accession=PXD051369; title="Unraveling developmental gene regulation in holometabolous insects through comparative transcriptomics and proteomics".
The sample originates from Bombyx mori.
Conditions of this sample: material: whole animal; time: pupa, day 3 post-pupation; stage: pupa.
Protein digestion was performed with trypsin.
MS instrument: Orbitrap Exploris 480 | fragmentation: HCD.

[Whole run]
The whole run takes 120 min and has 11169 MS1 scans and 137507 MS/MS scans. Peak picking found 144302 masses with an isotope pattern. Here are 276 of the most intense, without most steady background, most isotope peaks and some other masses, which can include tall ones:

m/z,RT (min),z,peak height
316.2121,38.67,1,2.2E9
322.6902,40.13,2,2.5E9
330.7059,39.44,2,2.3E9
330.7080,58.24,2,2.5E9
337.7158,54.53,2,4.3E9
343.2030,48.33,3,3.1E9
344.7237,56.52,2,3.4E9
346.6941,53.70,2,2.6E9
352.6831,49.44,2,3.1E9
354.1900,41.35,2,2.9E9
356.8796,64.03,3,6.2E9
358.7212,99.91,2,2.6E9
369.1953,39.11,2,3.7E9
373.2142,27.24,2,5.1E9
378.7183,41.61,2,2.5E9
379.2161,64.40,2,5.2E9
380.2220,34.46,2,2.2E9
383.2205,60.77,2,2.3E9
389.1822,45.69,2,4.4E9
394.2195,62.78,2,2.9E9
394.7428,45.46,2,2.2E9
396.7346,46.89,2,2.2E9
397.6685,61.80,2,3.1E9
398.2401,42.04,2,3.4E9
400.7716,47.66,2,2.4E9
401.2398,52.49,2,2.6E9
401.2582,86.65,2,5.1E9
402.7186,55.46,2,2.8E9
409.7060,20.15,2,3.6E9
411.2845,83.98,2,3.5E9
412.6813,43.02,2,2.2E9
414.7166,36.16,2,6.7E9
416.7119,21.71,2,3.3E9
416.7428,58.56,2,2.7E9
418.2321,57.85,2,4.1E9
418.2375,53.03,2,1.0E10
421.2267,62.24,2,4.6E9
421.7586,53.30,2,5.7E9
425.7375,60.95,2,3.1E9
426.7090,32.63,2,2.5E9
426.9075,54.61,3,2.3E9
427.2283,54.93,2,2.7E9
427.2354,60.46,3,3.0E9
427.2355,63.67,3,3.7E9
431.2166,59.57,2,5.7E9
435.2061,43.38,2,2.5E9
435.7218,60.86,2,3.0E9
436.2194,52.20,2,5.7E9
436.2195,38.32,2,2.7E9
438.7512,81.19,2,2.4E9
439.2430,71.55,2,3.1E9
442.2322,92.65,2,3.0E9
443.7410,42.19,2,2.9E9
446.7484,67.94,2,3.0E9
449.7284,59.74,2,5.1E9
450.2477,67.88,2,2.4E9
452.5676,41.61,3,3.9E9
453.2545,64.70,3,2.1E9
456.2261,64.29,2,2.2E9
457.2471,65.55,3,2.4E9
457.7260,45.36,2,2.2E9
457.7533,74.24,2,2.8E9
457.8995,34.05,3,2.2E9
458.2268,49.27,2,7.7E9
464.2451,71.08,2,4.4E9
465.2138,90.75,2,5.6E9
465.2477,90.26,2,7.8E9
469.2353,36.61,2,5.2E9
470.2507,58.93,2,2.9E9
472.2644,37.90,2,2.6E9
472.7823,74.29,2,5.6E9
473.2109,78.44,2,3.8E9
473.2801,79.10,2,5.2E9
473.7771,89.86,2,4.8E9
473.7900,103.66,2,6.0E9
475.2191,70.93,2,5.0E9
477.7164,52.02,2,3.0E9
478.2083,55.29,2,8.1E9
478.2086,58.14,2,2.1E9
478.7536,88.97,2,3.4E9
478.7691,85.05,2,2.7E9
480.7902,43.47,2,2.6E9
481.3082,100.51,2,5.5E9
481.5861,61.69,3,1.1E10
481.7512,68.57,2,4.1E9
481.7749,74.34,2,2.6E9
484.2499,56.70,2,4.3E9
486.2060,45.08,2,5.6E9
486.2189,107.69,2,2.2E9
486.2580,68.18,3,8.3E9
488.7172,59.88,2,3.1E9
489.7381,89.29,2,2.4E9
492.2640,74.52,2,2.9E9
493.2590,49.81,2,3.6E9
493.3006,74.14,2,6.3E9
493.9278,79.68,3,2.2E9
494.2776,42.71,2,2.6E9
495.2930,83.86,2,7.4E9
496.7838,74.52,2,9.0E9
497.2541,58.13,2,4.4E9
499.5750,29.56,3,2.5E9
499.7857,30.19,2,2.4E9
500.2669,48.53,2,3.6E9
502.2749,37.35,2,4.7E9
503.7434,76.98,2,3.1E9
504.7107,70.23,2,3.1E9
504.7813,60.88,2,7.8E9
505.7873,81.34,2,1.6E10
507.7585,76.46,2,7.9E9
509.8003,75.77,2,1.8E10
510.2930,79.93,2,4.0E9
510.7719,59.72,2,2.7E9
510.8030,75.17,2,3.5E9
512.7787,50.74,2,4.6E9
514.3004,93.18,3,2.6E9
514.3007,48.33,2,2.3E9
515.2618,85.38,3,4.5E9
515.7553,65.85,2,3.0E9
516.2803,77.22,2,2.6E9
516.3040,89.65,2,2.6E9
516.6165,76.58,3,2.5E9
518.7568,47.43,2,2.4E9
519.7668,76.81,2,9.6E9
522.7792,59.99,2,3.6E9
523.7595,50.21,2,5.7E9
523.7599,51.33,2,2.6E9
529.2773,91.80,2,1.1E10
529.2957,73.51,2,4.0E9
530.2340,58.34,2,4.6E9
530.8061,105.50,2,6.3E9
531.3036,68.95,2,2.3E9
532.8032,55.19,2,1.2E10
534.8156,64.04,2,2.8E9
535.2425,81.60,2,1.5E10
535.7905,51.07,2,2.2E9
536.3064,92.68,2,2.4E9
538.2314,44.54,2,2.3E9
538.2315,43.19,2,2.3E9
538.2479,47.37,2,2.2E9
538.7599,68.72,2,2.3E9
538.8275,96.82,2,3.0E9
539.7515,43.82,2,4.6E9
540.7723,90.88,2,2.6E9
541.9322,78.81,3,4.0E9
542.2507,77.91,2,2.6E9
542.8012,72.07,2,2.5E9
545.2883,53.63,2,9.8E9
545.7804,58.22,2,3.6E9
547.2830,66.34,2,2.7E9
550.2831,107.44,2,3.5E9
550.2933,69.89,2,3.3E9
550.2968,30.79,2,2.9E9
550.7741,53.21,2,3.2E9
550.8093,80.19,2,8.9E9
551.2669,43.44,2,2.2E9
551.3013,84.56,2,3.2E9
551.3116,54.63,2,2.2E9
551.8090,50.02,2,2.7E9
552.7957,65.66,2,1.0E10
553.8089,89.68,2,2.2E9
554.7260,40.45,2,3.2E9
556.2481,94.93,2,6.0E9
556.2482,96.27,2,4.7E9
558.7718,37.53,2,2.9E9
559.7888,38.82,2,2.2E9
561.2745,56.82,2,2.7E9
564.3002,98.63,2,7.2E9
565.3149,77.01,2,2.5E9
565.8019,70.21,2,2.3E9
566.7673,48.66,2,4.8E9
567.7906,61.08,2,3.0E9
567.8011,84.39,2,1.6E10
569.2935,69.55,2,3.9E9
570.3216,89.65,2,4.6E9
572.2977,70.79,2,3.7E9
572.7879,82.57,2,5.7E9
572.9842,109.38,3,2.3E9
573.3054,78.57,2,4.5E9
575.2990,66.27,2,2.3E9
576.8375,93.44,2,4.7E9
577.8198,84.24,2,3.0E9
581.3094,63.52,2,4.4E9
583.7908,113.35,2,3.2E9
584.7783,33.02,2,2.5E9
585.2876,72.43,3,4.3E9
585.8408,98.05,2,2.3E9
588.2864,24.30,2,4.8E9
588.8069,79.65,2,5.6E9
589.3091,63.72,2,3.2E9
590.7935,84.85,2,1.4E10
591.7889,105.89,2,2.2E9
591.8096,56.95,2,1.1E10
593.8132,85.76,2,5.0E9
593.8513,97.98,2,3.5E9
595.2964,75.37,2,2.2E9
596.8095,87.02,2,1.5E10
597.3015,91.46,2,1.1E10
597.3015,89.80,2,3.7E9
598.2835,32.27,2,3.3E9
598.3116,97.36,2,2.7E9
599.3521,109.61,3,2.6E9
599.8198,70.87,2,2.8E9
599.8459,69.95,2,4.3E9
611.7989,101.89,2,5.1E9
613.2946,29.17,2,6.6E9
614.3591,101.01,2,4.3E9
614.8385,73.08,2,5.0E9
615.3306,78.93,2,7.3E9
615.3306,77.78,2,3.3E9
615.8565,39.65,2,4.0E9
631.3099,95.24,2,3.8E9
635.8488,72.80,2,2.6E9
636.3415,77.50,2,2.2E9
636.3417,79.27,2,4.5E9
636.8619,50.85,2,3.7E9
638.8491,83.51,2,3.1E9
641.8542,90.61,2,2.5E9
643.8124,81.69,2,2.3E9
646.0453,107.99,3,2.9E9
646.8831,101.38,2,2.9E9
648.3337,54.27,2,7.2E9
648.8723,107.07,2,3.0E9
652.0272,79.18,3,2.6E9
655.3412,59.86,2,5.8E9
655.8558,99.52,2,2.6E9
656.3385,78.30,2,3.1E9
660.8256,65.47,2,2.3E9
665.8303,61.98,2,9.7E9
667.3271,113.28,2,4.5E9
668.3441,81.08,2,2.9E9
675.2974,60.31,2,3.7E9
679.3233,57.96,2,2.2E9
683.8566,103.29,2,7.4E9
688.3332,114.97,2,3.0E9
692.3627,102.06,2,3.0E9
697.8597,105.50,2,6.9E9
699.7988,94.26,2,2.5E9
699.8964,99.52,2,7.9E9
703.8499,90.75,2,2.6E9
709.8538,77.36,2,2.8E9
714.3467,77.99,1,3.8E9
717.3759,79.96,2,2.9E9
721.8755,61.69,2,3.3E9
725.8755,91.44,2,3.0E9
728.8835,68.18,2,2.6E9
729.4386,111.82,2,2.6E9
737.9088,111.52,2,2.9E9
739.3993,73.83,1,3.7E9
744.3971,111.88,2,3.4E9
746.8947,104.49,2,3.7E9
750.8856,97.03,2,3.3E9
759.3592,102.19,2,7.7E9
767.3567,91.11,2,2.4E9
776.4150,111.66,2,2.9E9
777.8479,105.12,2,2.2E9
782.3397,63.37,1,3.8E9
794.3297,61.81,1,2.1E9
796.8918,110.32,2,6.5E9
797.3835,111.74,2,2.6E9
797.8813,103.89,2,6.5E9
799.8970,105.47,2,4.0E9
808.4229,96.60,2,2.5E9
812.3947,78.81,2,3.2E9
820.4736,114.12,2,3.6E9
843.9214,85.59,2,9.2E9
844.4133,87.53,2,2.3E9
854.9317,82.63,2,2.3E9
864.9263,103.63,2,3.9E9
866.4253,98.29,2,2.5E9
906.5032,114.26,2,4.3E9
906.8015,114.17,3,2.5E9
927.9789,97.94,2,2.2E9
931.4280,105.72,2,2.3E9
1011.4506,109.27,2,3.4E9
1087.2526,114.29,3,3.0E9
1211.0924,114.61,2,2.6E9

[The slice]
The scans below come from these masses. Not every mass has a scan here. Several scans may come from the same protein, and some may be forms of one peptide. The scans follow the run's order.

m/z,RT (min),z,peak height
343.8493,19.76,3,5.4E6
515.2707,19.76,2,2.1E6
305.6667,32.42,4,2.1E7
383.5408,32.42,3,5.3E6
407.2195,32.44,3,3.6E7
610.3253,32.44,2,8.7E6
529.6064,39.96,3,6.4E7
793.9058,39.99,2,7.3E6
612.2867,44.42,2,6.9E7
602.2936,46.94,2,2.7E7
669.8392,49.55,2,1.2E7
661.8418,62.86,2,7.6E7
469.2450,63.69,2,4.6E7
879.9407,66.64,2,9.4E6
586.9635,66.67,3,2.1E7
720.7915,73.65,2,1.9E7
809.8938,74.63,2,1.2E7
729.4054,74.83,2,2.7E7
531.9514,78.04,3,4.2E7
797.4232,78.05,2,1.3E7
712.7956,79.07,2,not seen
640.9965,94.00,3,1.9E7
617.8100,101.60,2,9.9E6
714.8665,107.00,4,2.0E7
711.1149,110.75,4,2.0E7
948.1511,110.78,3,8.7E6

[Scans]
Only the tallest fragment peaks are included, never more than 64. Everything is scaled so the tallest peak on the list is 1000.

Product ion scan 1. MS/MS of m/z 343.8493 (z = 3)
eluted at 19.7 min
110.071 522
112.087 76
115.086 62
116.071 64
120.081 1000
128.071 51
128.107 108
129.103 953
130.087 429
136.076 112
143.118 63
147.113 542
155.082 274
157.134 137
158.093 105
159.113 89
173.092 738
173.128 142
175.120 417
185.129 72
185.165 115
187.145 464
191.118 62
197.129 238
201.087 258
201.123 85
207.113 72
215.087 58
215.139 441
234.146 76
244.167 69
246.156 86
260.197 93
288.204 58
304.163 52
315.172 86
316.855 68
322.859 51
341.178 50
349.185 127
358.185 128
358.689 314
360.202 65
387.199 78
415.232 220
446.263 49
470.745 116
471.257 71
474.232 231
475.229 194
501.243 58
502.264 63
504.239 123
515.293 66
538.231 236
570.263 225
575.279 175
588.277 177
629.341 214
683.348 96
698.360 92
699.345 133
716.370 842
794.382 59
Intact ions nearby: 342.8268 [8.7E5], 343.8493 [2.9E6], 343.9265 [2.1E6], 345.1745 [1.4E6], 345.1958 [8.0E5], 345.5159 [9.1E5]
Peak assignments: 147.113 y1 +K; 515.293 y4 +RPD; 629.341 y5 +N; 315.172 y5++; 716.370 y6 +S; 358.689 y6++; 415.232 y7++ +L; 201.087 b2 +AE; 129.103 y1-H2O; 130.087 y1-NH3; 698.360 y6-H2O; 699.345 y6-NH3; 470.745 y8-H2O++; 173.092 a2; 358.185 internal SNR; 112.087 Imm-R-NH3
Leading candidate: AELSNRPDK
Certainty: 99%
Source protein: PX domain-containing protein (A0A8R2C8T5)

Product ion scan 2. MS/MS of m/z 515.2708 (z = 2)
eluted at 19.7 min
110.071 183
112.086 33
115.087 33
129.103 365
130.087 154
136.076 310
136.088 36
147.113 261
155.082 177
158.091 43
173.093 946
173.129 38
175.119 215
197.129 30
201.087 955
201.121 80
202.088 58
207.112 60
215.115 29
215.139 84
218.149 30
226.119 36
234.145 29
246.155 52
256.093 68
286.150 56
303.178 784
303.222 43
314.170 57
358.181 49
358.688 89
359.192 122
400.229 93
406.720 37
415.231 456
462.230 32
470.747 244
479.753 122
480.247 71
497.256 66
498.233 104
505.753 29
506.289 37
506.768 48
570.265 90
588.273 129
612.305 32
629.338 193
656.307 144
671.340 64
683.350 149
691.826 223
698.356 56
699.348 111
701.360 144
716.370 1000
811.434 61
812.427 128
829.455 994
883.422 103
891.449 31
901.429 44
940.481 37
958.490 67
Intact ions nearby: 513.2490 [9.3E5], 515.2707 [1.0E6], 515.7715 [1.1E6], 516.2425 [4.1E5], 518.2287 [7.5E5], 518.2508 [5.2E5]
The same neutral mass as scan 1, in a different charge state and at about the same time. Recurring here: scan 1's b2, y1, y5, y6, y6++ and y7++.
Peak assignments: 147.113 y1 +K; 359.192 y3 +PD; 629.338 y5 +NR; 716.370 y6 +S; 358.688 y6++; 829.455 y7 +L; 415.231 y7++; 958.490 y8 +E; 479.753 y8++; 201.087 b2 +AE; 314.170 b3 +L; 883.422 b8; 129.103 y1-H2O; 130.087 y1-NH3; 612.305 y5-NH3; 698.356 y6-H2O; 699.348 y6-NH3; 812.427 y7-NH3; 406.720 y7-NH3++; 940.481 y8-H2O; 470.747 y8-H2O++; 173.093 a2; 112.086 Imm-R-NH3
Leading candidate: AELSNRPDK
Certainty: 99%
Source protein: PX domain-containing protein (A0A8R2C8T5)

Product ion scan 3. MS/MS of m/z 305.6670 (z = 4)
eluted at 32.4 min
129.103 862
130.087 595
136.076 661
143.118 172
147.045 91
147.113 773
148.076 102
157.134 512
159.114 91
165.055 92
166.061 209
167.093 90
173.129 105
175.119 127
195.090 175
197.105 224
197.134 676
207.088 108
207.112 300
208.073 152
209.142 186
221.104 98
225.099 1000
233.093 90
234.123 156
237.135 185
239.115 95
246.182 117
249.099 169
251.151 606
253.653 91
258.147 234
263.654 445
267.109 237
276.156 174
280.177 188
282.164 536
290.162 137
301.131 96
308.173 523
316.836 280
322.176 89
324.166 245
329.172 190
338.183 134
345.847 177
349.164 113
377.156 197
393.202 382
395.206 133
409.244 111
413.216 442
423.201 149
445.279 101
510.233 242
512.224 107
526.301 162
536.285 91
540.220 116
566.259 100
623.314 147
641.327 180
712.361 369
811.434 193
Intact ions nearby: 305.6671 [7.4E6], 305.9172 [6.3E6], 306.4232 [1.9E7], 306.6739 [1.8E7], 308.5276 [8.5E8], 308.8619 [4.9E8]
Peak assignments: 147.113 y1 +K; 276.156 y2 +E; 413.216 y3 +H; 207.112 y3++; 526.301 y4 +L; 263.654 y4++; 641.327 y5 +D; 712.361 y6 +A; 811.434 y7 +V; 316.836 y8+++ +H; 345.847 y9+++ +S; 129.103 y1-H2O; 130.087 y1-NH3; 258.147 y2-H2O; 395.206 y3-H2O; 623.314 y5-H2O; 157.134 a2; 308.173 internal HVA; 324.166 internal SHV; 338.183 internal LSH; 423.201 internal HVAD
Leading candidate: ALSHVADLHEK
Certainty: 99%
Source protein: PX domain-containing protein (A0A8R2C8T5)

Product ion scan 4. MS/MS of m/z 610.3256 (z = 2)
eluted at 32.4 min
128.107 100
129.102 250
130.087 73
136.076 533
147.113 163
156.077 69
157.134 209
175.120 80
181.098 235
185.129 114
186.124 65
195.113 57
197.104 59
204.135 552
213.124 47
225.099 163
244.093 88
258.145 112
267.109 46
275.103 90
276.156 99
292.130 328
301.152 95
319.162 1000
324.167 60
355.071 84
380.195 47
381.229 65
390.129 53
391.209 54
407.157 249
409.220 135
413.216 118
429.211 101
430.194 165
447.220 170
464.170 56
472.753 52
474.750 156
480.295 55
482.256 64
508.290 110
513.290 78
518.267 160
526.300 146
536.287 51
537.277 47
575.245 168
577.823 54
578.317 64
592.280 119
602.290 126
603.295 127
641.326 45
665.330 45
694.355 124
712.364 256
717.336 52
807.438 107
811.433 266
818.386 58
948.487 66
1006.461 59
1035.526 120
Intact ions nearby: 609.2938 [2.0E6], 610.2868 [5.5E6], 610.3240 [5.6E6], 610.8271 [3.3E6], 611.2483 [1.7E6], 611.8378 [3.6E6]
Same neutral mass as scan 3, in a different charge state and at about the same time. The peaks in common include scan 3's y1, y2, y3, y4, y5, y6 and y7.
Peak assignments: 147.113 y1 +K; 276.156 y2 +E; 413.216 y3 +H; 526.300 y4 +L; 641.326 y5 +D; 712.364 y6 +A; 811.433 y7 +V; 948.487 y8 +H; 474.750 y8++; 1035.526 y9 +S; 518.267 y9++; 185.129 b2 +AL; 409.220 b4 +SH; 508.290 b5 +V; 694.355 b7 +AD; 807.438 b8 +L; 472.753 b9++ +H; 537.277 b10++ +E; 129.102 y1-H2O; 130.087 y1-NH3; 258.145 y2-H2O; 391.209 b4-H2O; 157.134 a2; 381.229 a4; 480.295 a5; 324.167 internal SHV; 380.195 internal LHE
Leading candidate: ALSHVADLHEK
Certainty: 99%
Source protein: PX domain-containing protein (A0A8R2C8T5)

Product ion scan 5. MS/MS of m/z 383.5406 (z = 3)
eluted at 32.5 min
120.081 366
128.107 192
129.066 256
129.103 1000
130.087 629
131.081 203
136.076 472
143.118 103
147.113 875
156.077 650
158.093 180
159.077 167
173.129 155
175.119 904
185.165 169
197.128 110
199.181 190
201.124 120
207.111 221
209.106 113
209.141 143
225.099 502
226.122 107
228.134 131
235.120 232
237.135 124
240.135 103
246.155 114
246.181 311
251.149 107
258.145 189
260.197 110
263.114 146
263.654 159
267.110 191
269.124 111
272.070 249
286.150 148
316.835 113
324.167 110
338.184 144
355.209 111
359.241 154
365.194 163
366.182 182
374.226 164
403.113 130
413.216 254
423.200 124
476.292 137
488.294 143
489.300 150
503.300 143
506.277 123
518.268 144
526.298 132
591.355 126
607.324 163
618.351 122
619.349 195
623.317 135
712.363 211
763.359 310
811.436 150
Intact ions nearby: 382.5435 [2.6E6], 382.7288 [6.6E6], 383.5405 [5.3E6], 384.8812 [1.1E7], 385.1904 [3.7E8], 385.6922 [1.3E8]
Against scan 4, this peptide measures about 71.04 Da lighter. The two peak together, so the shorter may have broken off the longer in the ion source. Shared peaks include that scan's y1, y3, y4, y6, y7 and y9++. Moved by the same mass: scan 4's b4 to 338.184 (b3 here), b7 to 623.317 (b6 here).
Peak assignments: 147.113 y1 +K; 413.216 y3 +HE; 207.111 y3++; 526.298 y4 +L; 263.654 y4++; 712.363 y6 +AD; 811.436 y7 +V; 316.835 y8+++ +H; 518.268 y9++ +S; 201.124 b2 +LS; 338.184 b3 +H; 623.317 b6 +VAD; 129.103 y1-H2O; 130.087 y1-NH3; 258.145 y2-H2O; 173.129 a2; 324.167 internal SHV; 423.200 internal HVAD
Leading candidate: LSHVADLHEK
Certainty: 99%
Source protein: PX domain-containing protein (A0A8R2C8T5)

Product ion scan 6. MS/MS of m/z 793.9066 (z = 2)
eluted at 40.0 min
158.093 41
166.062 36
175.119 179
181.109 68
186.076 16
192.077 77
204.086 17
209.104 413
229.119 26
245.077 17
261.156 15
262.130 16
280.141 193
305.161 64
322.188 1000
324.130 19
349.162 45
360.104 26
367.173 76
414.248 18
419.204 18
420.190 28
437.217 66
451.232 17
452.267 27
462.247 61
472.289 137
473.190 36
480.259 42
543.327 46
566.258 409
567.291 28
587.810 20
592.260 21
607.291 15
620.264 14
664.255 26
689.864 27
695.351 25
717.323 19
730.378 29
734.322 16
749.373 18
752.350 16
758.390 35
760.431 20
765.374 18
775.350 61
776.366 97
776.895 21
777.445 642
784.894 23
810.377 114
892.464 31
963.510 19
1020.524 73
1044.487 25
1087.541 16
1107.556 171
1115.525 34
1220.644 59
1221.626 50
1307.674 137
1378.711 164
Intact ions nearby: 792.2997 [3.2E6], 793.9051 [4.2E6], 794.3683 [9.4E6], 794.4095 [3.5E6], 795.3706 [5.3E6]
Peak assignments: 175.119 y1 +R; 472.289 y4 +PLS; 543.327 y5 +A; 777.445 y7 +PH; 892.464 y8 +D; 963.510 y9 +A; 1020.524 y10 +G; 1107.556 y11 +S; 1220.644 y12 +L; 1307.674 y13 +S; 1378.711 y14 +A; 689.864 y14++; 758.390 y15++ +H; 209.104 b2 +AH; 280.141 b3 +A; 367.173 b4 +S; 480.259 b5 +L; 567.291 b6 +S; 695.351 b8 +GA; 810.377 b9 +D; 1044.487 b11 +PH; 1115.525 b12 +A; 158.093 y1-NH3; 262.130 b3-H2O; 349.162 b4-H2O; 462.247 b5-H2O; 181.109 a2
Leading candidate: AHASLSGADPHAPLSR
Certainty: 99%
Source protein: PX domain-containing protein (A0A8R2C8T5)

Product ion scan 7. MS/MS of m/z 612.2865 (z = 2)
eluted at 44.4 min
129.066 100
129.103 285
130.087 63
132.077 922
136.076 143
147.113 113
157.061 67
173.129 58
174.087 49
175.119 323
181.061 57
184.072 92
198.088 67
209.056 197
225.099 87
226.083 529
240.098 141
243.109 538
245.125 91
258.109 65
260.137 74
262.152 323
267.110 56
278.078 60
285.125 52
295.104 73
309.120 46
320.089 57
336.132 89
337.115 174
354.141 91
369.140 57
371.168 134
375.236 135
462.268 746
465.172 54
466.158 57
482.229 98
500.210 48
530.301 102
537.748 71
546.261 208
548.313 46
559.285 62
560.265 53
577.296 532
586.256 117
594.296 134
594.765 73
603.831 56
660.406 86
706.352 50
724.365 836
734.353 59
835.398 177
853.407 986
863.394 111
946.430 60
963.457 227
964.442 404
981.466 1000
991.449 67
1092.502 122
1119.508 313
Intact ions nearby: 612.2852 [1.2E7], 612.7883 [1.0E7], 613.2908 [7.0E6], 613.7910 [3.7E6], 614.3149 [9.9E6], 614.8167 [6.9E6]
Peak assignments: 175.119 y1 +R; 262.152 y2 +S; 375.236 y3 +I; 462.268 y4 +S; 577.296 y5 +D; 724.365 y6 +F; 853.407 y7 +E; 981.466 y8 +Q; 243.109 b2 +NQ; 371.168 b3 +Q; 500.210 b4 +E; 245.125 y2-NH3; 559.285 y5-H2O; 560.265 y5-NH3; 706.352 y6-H2O; 835.398 y7-H2O; 963.457 y8-H2O; 964.442 y8-NH3; 482.229 y8-H2O++; 1092.502 y9-NH3; 546.261 y9-H2O++; 225.099 b2-H2O; 226.083 b2-NH3; 354.141 b3-NH3; 240.098 internal QE-H2O; 258.109 internal QE
Leading candidate: NQQEFDSISR
Certainty: 99%
Source protein: PX domain-containing protein (A0A8R2C8T5)

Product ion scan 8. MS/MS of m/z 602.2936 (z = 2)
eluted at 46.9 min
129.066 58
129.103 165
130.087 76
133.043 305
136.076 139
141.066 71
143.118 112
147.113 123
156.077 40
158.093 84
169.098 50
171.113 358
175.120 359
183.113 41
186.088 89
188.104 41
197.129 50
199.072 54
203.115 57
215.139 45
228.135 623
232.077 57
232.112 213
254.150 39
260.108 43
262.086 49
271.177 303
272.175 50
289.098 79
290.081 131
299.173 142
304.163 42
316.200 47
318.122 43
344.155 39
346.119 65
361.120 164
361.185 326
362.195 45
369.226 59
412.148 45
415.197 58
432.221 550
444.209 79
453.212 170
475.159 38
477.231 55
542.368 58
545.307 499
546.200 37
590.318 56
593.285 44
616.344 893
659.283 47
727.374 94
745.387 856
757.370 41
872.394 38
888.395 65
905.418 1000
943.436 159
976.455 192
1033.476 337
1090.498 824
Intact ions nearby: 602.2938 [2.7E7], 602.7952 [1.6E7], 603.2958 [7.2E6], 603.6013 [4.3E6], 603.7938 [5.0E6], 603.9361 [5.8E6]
Peak assignments: 175.120 y1 +R; 304.163 y2 +E; 361.185 y3 +G; 432.221 y4 +A; 545.307 y5 +L; 616.344 y6 +A; 745.387 y7 +E; 905.418 y8 +C[Carbamidomethyl]; 453.212 y8++; 976.455 y9 +A; 1033.476 y10 +G; 1090.498 y11 +G; 171.113 b2 +LG; 228.135 b3 +G; 299.173 b4 +A; 659.283 b7 +C[Carbamidomethyl]EA; 158.093 y1-NH3; 344.155 y3-NH3; 415.197 y4-NH3; 727.374 y7-H2O; 888.395 y8-NH3; 444.209 y8-H2O++; 143.118 a2; 271.177 a4; 593.285 parent-H2O++; 129.066 internal GA; 186.088 internal GGA; 232.077 internal AC[Carbamidomethyl]; 262.086 internal C[Carbamidomethyl]E-CO; 289.098 internal GAC[Carbamidomethyl]; 290.081 internal C[Carbamidomethyl]E; 346.119 internal GGAC[Carbamidomethyl]; 361.120 internal AC[Carbamidomethyl]E; 133.043 Imm-C(cam)
Leading candidate: LGGAC[Carbamidomethyl]EALAGER
Certainty: 99%
Source protein: PX domain-containing protein (A0A8R2C8T5)

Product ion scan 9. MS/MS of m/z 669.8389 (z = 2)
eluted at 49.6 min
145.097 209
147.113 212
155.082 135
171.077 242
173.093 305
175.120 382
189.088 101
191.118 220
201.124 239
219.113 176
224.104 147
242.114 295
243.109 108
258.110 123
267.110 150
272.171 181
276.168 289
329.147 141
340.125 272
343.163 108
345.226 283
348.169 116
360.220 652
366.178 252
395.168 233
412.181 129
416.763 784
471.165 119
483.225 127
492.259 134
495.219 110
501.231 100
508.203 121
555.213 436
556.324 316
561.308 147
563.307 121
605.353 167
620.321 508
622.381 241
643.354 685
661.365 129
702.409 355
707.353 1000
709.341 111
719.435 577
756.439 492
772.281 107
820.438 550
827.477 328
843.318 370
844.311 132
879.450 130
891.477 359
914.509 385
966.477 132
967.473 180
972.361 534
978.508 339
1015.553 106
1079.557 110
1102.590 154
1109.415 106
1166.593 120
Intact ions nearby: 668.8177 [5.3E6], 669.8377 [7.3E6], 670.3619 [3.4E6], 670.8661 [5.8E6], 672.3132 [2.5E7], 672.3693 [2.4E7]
Peak assignments: 175.120 y1 +R; 492.259 y4 +GM[Oxidation]L; 620.321 y6 +GA; 707.353 y7 +S; 820.438 y8 +L; 891.477 y9 +A; 978.508 y10 +S; 1079.557 y11 +T; 1166.593 y12 +S; 173.093 b2 +AT; 556.324 y6-CH4SO; 643.354 y7-CH4SO; 756.439 y8-CH4SO; 827.477 y9-CH4SO; 914.509 y10-CH4SO; 1015.553 y11-CH4SO; 1102.590 y12-CH4SO; 155.082 b2-H2O; 242.114 b3-H2O; 343.163 b4-H2O; 501.231 b6-H2O; 145.097 a2
Leading candidate: ATSTSALSGAGM[Oxidation]LR
Certainty: 99%
Source protein: PX domain-containing protein (A0A8R2C8T5)

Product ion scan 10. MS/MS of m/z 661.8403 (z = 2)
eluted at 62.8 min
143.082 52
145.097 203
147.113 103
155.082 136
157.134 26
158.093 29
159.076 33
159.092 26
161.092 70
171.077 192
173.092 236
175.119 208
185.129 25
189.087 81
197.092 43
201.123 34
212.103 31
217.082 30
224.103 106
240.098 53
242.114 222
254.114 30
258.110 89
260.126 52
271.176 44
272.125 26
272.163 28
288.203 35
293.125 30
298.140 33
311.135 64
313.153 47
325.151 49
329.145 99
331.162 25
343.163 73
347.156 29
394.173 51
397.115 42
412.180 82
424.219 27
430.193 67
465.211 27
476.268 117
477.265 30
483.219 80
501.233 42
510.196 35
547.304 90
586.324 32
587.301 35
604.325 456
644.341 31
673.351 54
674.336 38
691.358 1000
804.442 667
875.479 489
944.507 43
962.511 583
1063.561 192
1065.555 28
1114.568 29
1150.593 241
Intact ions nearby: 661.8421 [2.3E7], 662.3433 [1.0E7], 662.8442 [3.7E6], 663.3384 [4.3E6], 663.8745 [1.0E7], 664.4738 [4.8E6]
Compared with scan 9, the neutral mass is about 16.00 Da lighter. Recurring here: that scan's b2 and y1. Moved by the same mass: scan 9's y4 to 476.268, y6 to 604.325, y7 to 691.358, y8 to 804.442, y9 to 875.479.
Peak assignments: 175.119 y1 +R; 288.203 y2 +L; 476.268 y4 +GM; 547.304 y5 +A; 604.325 y6 +G; 691.358 y7 +S; 804.442 y8 +L; 875.479 y9 +A; 962.511 y10 +S; 1063.561 y11 +T; 1150.593 y12 +S; 173.092 b2 +AT; 260.126 b3 +S; 158.093 y1-NH3; 271.176 y2-NH3; 587.301 y6-NH3; 673.351 y7-H2O; 674.336 y7-NH3; 944.507 y10-H2O; 155.082 b2-H2O; 242.114 b3-H2O; 343.163 b4-H2O; 430.193 b5-H2O; 501.233 b6-H2O; 145.097 a2; 157.134 internal AL-CO; 159.076 internal SA; 161.092 internal TS-CO; 171.077 internal TS-H2O; 185.129 internal AL; 189.087 internal TS; 201.123 internal LS; 272.163 internal SAL; 347.156 internal STSA
Leading candidate: ATSTSALSGAGMLR
Certainty: 99%
Source protein: PX domain-containing protein (A0A8R2C8T5)

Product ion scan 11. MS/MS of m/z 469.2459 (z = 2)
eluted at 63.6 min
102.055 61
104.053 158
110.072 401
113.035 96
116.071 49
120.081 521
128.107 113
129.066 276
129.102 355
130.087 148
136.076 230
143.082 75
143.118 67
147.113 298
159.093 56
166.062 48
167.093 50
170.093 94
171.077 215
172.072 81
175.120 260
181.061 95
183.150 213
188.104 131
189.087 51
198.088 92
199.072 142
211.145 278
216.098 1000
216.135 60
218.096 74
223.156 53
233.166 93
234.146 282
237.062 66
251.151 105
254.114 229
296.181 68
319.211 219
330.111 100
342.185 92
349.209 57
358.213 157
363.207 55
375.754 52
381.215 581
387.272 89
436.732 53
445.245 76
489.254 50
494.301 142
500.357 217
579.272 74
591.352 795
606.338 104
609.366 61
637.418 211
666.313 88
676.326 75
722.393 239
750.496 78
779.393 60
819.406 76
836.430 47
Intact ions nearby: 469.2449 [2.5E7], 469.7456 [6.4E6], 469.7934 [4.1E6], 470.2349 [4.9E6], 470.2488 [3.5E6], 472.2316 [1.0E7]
Peak assignments: 147.113 y1 +K; 234.146 y2 +S; 381.215 y3 +F; 494.301 y4 +I; 591.352 y5 +P; 296.181 y5++; 722.393 y6 +M; 836.430 y7 +N; 216.098 b2 +TN; 129.102 y1-H2O; 130.087 y1-NH3; 216.135 y2-H2O; 363.207 y3-H2O; 819.406 y7-NH3; 198.088 b2-H2O; 199.072 b2-NH3; 330.111 b3-NH3; 188.104 a2; 183.150 internal PI-CO; 211.145 internal PI; 342.185 internal MPI; 358.213 internal PIF; 445.245 internal PIFS; 489.254 internal MPIF; 104.053 Imm-M; 120.081 Imm-F
Leading candidate: TNMPIFSK
Certainty: 99%
Source protein: PX domain-containing protein (A0A8R2C8T5)

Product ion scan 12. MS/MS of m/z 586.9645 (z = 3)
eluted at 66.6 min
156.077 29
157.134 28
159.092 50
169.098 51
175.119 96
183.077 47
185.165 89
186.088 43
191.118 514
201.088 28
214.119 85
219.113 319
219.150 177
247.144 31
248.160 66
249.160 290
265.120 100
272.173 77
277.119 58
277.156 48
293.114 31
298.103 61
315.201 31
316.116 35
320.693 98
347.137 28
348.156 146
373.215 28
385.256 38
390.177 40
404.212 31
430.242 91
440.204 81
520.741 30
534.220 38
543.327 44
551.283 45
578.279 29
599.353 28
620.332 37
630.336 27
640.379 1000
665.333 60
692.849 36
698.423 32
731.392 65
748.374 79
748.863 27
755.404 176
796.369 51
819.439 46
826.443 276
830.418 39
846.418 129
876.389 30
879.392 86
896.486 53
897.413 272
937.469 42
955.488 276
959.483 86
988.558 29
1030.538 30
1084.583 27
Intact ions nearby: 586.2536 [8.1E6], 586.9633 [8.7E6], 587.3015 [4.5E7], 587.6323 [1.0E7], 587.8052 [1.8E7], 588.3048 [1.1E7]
Peak assignments: 248.160 y2 +TK; 620.332 y5 +MQL; 819.439 y7 +AQ; 692.849 y11++; 830.418 y13++ +FQ; 247.144 b2 +VF; 219.150 a2; 159.092 Imm-W
Leading candidate: VFQNWQHAQMQLTK
Certainty: 90%
Source protein: PX domain-containing protein (A0A8R2C8T5)

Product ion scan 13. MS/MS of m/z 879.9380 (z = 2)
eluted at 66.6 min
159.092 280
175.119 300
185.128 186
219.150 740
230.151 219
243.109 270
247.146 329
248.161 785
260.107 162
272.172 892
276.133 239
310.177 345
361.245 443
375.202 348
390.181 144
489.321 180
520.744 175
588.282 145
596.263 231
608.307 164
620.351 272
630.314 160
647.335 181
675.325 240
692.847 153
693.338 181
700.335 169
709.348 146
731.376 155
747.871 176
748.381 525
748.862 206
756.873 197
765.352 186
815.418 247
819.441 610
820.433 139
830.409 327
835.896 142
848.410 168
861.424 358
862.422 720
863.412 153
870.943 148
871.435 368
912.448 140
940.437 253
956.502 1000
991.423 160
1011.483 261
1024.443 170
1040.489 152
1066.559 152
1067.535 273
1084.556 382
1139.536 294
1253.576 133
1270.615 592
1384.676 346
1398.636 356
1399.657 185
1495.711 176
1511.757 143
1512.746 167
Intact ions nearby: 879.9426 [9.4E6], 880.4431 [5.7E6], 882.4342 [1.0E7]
The same neutral mass as scan 12, in a different charge state and at about the same time. Shared peaks include that scan's b2, y2, y7, y11++ and y13++.
Peak assignments: 248.161 y2 +TK; 361.245 y3 +L; 620.351 y5 +MQ; 819.441 y7 +AQ; 956.502 y8 +H; 1084.556 y9 +Q; 1384.676 y11 +NW; 692.847 y11++; 1512.746 y12 +Q; 756.873 y12++; 830.409 y13++ +F; 247.146 b2 +VF; 375.202 b3 +Q; 675.325 b5 +NW; 940.437 b7 +QH; 1011.483 b8 +A; 1139.536 b9 +Q; 1398.636 b11 +MQ; 230.151 y2-H2O; 731.376 y6-NH3; 1066.559 y9-H2O; 1067.535 y9-NH3; 1495.711 y12-NH3; 747.871 y12-H2O++; 219.150 a2; 647.335 a5; 912.448 a7; 870.943 parent-H2O++; 871.435 parent-NH3++; 243.109 internal QN; 260.107 internal QM; 276.133 internal FQ; 390.181 internal FQN; 159.092 Imm-W
Leading candidate: VFQNWQHAQMQLTK
Certainty: 99%
Source protein: PX domain-containing protein (A0A8R2C8T5)

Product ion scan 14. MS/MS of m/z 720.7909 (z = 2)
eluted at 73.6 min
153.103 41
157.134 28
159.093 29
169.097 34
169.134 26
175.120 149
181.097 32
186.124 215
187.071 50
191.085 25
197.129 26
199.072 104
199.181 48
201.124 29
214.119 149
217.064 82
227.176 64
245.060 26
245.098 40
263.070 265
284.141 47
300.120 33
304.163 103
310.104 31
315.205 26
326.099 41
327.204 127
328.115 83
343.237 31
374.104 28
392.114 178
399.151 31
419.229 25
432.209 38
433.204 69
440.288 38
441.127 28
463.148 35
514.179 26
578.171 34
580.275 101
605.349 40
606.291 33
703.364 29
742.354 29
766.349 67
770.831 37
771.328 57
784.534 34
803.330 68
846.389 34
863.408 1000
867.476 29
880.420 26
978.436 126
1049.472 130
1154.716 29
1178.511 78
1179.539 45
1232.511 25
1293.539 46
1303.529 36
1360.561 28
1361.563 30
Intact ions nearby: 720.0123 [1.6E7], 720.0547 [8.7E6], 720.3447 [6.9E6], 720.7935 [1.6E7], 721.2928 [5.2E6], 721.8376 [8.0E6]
Peak assignments: 175.120 y1 +R; 304.163 y2 +E; 433.204 y3 +E; 580.275 y4 +F; 766.349 y5 +W; 863.408 y6 +P; 432.209 y6++; 978.436 y7 +D; 1049.472 y8 +A; 1178.511 y9 +E; 1293.539 y10 +D; 263.070 b2 +M[Oxidation]D; 392.114 b3 +E; 463.148 b4 +A; 846.389 y6-NH3; 199.072 b2-CH4SO; 245.060 b2-H2O; 328.115 b3-CH4SO; 374.104 b3-H2O; 399.151 b4-CH4SO; 514.179 b5-CH4SO; 187.071 internal AD; 284.141 internal PW; 159.093 Imm-W
Leading candidate: M[Oxidation]DEADPWFEER
Certainty: 99%
Source protein: PX domain-containing protein (A0A8R2C8T5)

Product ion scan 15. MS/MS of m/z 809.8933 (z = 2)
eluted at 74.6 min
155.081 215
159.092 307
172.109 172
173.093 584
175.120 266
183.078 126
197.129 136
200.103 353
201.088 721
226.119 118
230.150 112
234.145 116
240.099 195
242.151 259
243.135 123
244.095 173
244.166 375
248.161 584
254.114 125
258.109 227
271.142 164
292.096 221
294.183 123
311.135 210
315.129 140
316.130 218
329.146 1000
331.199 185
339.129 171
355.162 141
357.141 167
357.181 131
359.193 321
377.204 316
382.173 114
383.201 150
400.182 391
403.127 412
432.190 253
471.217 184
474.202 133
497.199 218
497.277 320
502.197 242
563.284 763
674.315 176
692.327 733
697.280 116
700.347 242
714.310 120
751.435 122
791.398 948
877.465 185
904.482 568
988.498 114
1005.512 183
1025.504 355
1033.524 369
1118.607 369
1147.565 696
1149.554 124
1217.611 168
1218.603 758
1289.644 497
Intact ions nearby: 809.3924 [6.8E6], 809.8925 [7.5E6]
Peak assignments: 248.161 y2 +TK; 377.204 y3 +E; 563.284 y4 +W; 692.327 y5 +E; 791.398 y6 +V; 904.482 y7 +I; 1033.524 y8 +E; 1147.565 y9 +N; 1218.603 y10 +A; 1289.644 y11 +A; 201.088 b2 +AE; 329.146 b3 +Q; 400.182 b4 +A; 471.217 b5 +A; 714.310 b7 +NE; 230.150 y2-H2O; 359.193 y3-H2O; 674.315 y5-H2O; 700.347 y12-H2O++; 183.078 b2-H2O; 311.135 b3-H2O; 382.173 b4-H2O; 697.280 b7-NH3; 173.093 a2; 172.109 internal QA-CO; 200.103 internal QA; 240.099 internal EQ-H2O; 243.135 internal EI; 244.095 internal NE; 258.109 internal EQ; 271.142 internal QAA; 315.129 internal ANE; 316.130 internal EW; 159.092 Imm-W
Leading candidate: AEQAANEIVEWETK isolated at M+1
Certainty: 99%
Source protein: PX domain-containing protein (A0A8R2C8T5)

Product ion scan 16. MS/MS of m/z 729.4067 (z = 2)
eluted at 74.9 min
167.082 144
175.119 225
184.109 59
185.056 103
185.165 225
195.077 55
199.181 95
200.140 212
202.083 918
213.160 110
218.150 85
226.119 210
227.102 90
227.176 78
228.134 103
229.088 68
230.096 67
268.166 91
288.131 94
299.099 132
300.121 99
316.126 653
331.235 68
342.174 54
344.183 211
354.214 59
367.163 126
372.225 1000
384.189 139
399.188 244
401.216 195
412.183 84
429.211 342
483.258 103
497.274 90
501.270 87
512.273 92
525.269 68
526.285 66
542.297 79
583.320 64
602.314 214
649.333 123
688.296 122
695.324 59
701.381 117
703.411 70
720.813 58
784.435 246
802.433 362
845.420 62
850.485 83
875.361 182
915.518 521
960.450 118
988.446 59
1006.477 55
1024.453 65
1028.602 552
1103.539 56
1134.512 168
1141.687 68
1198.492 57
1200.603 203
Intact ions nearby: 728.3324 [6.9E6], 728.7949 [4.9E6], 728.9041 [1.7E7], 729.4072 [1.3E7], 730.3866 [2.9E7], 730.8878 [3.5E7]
Peak assignments: 372.225 y3 +PQK; 501.270 y4 +E; 602.314 y5 +T; 701.381 y6 +V; 802.433 y7 +T; 915.518 y8 +I; 1028.602 y9 +I; 1141.687 y10 +I; 202.083 b2 +SN; 316.126 b3 +N; 429.211 b4 +I; 542.297 b5 +I; 354.214 y3-H2O; 483.258 y4-H2O; 185.056 b2-NH3; 299.099 b3-NH3; 412.183 b4-NH3; 525.269 b5-NH3; 288.131 a3; 401.216 a4; 199.181 internal II-CO; 200.140 internal NI-CO; 226.119 internal PQ; 227.102 internal EP; 227.176 internal II; 228.134 internal NI
Leading candidate: SNNIIITVTEPQK isolated at M+1
Certainty: 99%
Source protein: PX domain-containing protein (A0A8R2C8T5)

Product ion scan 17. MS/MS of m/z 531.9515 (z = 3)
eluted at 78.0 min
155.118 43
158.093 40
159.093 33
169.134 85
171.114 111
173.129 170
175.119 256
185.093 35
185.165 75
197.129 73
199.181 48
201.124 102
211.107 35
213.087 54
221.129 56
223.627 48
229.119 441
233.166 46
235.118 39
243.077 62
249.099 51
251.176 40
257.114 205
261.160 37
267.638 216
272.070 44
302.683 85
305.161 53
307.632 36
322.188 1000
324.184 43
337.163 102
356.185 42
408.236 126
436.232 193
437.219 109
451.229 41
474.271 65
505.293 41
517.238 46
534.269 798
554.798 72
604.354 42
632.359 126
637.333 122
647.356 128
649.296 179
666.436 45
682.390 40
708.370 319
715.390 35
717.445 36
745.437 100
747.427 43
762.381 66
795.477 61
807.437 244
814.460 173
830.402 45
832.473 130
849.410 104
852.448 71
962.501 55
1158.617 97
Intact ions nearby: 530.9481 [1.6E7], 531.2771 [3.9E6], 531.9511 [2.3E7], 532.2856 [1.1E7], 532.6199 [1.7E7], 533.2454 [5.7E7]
Peak assignments: 175.119 y1 +R; 322.188 y2 +F; 437.219 y3 +D; 534.269 y4 +P; 267.638 y4++; 649.296 y5 +D; 762.381 y6 +I; 849.410 y7 +S; 962.501 y8 +L; 1158.617 y10 +PV; 171.114 b2 +VA; 436.232 b4 +QH; 632.359 b6 +PV; 745.437 b7 +L; 832.473 b8 +S; 158.093 y1-NH3; 305.161 y2-NH3; 517.238 y4-NH3; 814.460 b8-H2O; 408.236 a4; 604.354 a6; 717.445 a7; 169.134 internal PV-CO; 173.129 internal LS-CO; 185.093 internal DP-CO; 197.129 internal PV; 201.124 internal LS; 213.087 internal DP; 229.119 internal ID; 235.118 internal HP; 337.163 internal AQH
Leading candidate: VAQHPVLSIDPDFR
Certainty: 99%
Source protein: PX domain-containing protein (A0A8R2C8T5)

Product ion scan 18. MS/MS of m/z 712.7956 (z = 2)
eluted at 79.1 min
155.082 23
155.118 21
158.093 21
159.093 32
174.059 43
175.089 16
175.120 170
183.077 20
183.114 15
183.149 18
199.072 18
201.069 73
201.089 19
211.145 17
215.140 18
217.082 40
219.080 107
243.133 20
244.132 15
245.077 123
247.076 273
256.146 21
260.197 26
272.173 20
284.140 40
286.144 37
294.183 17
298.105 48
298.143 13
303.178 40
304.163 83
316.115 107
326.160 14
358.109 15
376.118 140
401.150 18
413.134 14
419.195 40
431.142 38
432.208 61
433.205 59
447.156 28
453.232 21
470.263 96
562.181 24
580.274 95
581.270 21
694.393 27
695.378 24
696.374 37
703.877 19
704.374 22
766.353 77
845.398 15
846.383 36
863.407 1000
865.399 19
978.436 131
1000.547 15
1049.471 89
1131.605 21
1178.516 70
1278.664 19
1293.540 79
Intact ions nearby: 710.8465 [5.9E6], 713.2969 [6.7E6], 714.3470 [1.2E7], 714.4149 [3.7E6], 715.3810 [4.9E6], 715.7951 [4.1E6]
Against scan 14, the neutral mass is about 15.99 Da lighter. Shared peaks include scan 14's y4, y5, y6, y6++, y7, y8, y9 and y10. Moved by the same mass: scan 14's b2 to 247.076, b3 to 376.118, b4 to 447.156.
Peak assignments: 175.120 y1 +R; 304.163 y2 +E; 433.205 y3 +E; 580.274 y4 +F; 766.353 y5 +W; 863.407 y6 +P; 432.208 y6++; 978.436 y7 +D; 1049.471 y8 +A; 1178.516 y9 +E; 1293.540 y10 +D; 247.076 b2 +MD; 376.118 b3 +E; 447.156 b4 +A; 562.181 b5 +D; 158.093 y1-NH3; 845.398 y6-H2O; 846.383 y6-NH3; 358.109 b3-H2O; 219.080 a2; 183.077 internal EA-H2O; 201.089 internal EA; 217.082 internal DE-CO; 245.077 internal DE; 256.146 internal PW-CO; 284.140 internal PW; 298.105 internal DEA-H2O; 316.115 internal DEA; 431.142 internal DEAD; 159.093 Imm-W
Leading candidate: MDEADPWFEER
Certainty: 99%
Source protein: PX domain-containing protein (A0A8R2C8T5)

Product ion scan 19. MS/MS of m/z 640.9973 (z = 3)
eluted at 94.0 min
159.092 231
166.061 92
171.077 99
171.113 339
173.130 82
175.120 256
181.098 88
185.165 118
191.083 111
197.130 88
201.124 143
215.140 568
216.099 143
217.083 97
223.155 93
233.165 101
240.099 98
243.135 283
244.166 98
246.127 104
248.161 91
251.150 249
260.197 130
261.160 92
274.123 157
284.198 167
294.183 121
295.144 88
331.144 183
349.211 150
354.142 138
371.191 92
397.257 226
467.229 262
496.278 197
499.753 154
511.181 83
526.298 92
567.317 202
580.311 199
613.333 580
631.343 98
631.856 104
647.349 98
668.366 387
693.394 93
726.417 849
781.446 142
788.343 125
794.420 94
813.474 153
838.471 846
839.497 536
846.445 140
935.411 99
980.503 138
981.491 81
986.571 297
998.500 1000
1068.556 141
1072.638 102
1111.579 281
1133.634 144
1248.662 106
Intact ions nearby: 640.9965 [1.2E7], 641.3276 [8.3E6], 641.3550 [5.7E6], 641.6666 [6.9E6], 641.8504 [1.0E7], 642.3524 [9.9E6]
Peak assignments: 260.197 y2 +IK; 397.257 y3 +H; 526.298 y4 +E; 613.333 y5 +S; 726.417 y6 +L; 839.497 y7 +I; 986.571 y8 +F; 1133.634 y9 +F; 567.317 y9++; 1248.662 y10 +D; 243.135 b2 +LE; 371.191 b3 +Q; 788.343 b7; 935.411 b8 +F; 215.140 a2; 354.142 internal SEH; 467.229 internal LSEH
Leading candidate: LEQSNTDFFILSEHIK
Certainty: 99%
Source protein: PX domain-containing protein (A0A8R2C8T5)

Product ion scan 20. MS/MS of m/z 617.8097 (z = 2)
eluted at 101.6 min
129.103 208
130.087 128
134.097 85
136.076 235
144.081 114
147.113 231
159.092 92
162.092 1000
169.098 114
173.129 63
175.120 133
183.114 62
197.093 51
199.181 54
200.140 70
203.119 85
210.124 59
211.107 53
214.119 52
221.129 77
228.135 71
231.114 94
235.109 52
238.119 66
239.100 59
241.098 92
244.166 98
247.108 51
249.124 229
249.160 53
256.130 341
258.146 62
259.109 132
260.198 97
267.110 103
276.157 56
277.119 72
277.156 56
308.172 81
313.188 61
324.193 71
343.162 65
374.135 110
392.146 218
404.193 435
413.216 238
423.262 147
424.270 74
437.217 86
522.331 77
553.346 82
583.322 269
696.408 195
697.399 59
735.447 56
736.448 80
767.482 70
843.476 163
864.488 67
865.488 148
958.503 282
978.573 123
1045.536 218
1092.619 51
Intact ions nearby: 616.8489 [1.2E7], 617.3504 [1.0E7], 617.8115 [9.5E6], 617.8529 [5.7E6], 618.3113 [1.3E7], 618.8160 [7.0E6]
Peak assignments: 147.113 y1 +K; 276.157 y2 +E; 413.216 y3 +H; 583.322 y5 +GL; 696.408 y6 +L; 843.476 y7 +F; 958.503 y8 +D; 1045.536 y9 +S; 277.119 b2 +[Acetyl]-FS; 392.146 b3 +D; 129.103 y1-H2O; 130.087 y1-NH3; 258.146 y2-H2O; 259.109 b2-H2O; 374.135 b3-H2O; 162.092 a1; 249.124 a2; 267.110 internal HE; 308.172 internal GLH; 437.217 internal GLHE
Leading candidate: [Acetyl]-FSDFLGLHEK
Certainty: 90%
Source protein: PX domain-containing protein (A0A8R2C8T5)

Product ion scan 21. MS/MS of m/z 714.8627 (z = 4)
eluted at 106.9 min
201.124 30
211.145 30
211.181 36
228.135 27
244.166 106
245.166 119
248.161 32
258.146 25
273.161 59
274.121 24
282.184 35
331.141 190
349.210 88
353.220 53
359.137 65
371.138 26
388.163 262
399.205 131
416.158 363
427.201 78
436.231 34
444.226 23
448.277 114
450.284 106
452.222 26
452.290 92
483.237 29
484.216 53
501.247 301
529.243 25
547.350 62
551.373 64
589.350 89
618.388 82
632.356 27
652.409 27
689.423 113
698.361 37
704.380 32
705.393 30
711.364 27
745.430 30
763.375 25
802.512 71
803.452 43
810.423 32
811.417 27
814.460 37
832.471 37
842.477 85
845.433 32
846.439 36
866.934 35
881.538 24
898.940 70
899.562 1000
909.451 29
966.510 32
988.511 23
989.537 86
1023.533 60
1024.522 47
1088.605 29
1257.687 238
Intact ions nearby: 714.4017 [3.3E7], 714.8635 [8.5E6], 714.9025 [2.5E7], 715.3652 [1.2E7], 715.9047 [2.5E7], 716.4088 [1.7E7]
Against scan 17, the neutral mass is about 1262.59 Da heavier. Recurring here: scan 17's b4, b6, b7 and b8. Shifted by that mass, divided by the ion's charge: that scan's y4++ to 898.940 (y15++ here).
Peak assignments: 244.166 y2 +PK; 763.375 y7; 898.940 y15++; 436.231 b4; 632.356 b6 +PV; 745.430 b7 +L; 832.471 b8 +S; 866.934 y15-CH4SO++; 814.460 b8-H2O
Leading candidate: VAQHPVLSIDPDFREFLESGM[Oxidation]DLPK
Certainty: 90%
Source protein: PX domain-containing protein (A0A8R2C8T5)

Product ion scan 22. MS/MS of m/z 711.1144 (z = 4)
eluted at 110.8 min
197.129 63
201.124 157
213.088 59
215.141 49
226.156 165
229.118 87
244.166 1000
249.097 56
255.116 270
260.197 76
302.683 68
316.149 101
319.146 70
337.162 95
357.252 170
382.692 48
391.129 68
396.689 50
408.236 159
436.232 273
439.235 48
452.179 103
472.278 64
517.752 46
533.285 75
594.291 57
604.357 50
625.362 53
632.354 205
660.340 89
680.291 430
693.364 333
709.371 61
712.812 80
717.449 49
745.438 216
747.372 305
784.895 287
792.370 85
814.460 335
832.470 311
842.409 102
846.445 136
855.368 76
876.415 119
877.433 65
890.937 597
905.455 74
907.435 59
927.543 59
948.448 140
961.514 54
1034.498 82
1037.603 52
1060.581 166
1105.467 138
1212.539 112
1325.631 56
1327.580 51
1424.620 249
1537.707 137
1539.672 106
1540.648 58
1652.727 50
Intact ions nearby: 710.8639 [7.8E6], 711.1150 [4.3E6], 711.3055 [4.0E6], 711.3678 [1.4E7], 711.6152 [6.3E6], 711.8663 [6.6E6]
Peak assignments: 244.166 y2 +PK; 357.252 y3 +L; 472.278 y4 +D; 660.340 y6 +GM; 747.372 y7 +S; 876.415 y8 +E; 784.895 y13++; 842.409 y14++ +D; 890.937 y15++ +P; 594.291 y15+++; 948.448 y16++ +D; 436.232 b4; 533.285 b5 +P; 632.354 b6 +V; 745.438 b7 +L; 832.470 b8 +S; 1060.581 b10 +ID; 226.156 y2-H2O; 814.460 b8-H2O; 927.543 b9-H2O; 408.236 a4; 604.357 a6; 197.129 internal PV; 201.124 internal LS; 213.088 internal DP; 229.118 internal ID; 316.149 internal SID; 337.162 internal AQH; 391.129 internal SGMD; 792.370 internal PDFREF
Leading candidate: VAQHPVLSIDPDFREFLESGMDLPK isolated at M+1
Certainty: 99%
Source protein: PX domain-containing protein (A0A8R2C8T5)

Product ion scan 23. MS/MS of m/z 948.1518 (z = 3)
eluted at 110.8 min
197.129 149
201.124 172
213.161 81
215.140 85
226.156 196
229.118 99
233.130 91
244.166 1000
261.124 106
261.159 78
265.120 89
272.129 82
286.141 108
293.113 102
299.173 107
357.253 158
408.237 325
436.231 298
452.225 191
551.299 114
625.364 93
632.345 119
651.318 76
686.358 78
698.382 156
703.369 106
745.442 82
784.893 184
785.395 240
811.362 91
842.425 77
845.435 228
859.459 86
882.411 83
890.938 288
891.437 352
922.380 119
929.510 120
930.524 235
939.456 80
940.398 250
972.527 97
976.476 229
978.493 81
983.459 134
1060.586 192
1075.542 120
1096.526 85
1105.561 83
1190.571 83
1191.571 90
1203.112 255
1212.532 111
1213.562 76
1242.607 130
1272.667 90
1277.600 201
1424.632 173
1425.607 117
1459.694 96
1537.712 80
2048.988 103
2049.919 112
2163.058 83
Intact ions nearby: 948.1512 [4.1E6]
Peak assignments: 244.166 y2 +PK; 357.253 y3 +L; 784.893 y13++; 890.938 y15++ +PD; 1203.112 y21++; 299.173 b3 +VAQ; 436.231 b4 +H; 632.345 b6 +PV; 745.442 b7 +L; 1060.586 b10 +SID; 1272.667 b12 +PD; 1242.607 b22++; 226.156 y2-H2O; 882.411 y15-NH3++; 939.456 y16-H2O++; 1096.526 y19-NH3++; 408.237 a4; 785.395 y13++ iso1; 891.437 y15++ iso1
Leading candidate: VAQHPVLSIDPDFREFLESGMDLPK isolated at M+2
Certainty: 90%
Source protein: PX domain-containing protein (A0A8R2C8T5)

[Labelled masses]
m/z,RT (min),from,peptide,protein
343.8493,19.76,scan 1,AELSNRPDK,PX domain-containing protein (A0A8R2C8T5)
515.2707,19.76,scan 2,AELSNRPDK,PX domain-containing protein (A0A8R2C8T5)
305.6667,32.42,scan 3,ALSHVADLHEK,PX domain-containing protein (A0A8R2C8T5)
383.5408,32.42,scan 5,LSHVADLHEK,PX domain-containing protein (A0A8R2C8T5)
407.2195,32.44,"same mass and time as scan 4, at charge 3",ALSHVADLHEK,PX domain-containing protein (A0A8R2C8T5)
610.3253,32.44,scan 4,ALSHVADLHEK,PX domain-containing protein (A0A8R2C8T5)
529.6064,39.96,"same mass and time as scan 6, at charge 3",AHASLSGADPHAPLSR,PX domain-containing protein (A0A8R2C8T5)
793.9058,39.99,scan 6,AHASLSGADPHAPLSR,PX domain-containing protein (A0A8R2C8T5)
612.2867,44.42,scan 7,NQQEFDSISR,PX domain-containing protein (A0A8R2C8T5)
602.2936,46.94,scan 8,LGGAC[Carbamidomethyl]EALAGER,PX domain-containing protein (A0A8R2C8T5)
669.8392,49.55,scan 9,ATSTSALSGAGM[Oxidation]LR,PX domain-containing protein (A0A8R2C8T5)
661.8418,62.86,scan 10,ATSTSALSGAGMLR,PX domain-containing protein (A0A8R2C8T5)
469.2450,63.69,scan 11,TNMPIFSK,PX domain-containing protein (A0A8R2C8T5)
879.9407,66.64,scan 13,VFQNWQHAQMQLTK,PX domain-containing protein (A0A8R2C8T5)
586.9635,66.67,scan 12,VFQNWQHAQMQLTK,PX domain-containing protein (A0A8R2C8T5)
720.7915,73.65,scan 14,M[Oxidation]DEADPWFEER,PX domain-containing protein (A0A8R2C8T5)
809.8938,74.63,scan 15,AEQAANEIVEWETK isolated at M+1,PX domain-containing protein (A0A8R2C8T5)
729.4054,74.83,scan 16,SNNIIITVTEPQK isolated at M+1,PX domain-containing protein (A0A8R2C8T5)
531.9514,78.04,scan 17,VAQHPVLSIDPDFR,PX domain-containing protein (A0A8R2C8T5)
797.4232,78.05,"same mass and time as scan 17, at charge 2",VAQHPVLSIDPDFR,PX domain-containing protein (A0A8R2C8T5)
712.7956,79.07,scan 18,MDEADPWFEER,PX domain-containing protein (A0A8R2C8T5)
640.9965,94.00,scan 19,LEQSNTDFFILSEHIK,PX domain-containing protein (A0A8R2C8T5)
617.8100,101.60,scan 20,[Acetyl]-FSDFLGLHEK,PX domain-containing protein (A0A8R2C8T5)
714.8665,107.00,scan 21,VAQHPVLSIDPDFREFLESGM[Oxidation]DLPK,PX domain-containing protein (A0A8R2C8T5)
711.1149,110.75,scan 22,VAQHPVLSIDPDFREFLESGMDLPK isolated at M+1,PX domain-containing protein (A0A8R2C8T5)
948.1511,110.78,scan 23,VAQHPVLSIDPDFREFLESGMDLPK isolated at M+2,PX domain-containing protein (A0A8R2C8T5)

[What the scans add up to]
- Scans 1, 2, 3, 4, 5, 6, 7, 8, 9, 10, 11, 12, 13, 14, 15, 16, 17, 18, 19, 20, 21, 22 and 23: 16 peptides of PX domain-containing protein (A0A8R2C8T5). These scans cover residues 75-87, 104-111, 120-129, 194-232, 248-258, 272-283, 296-322, 328-343, 362-375, 383-405 and 409-418 of its 468 residues.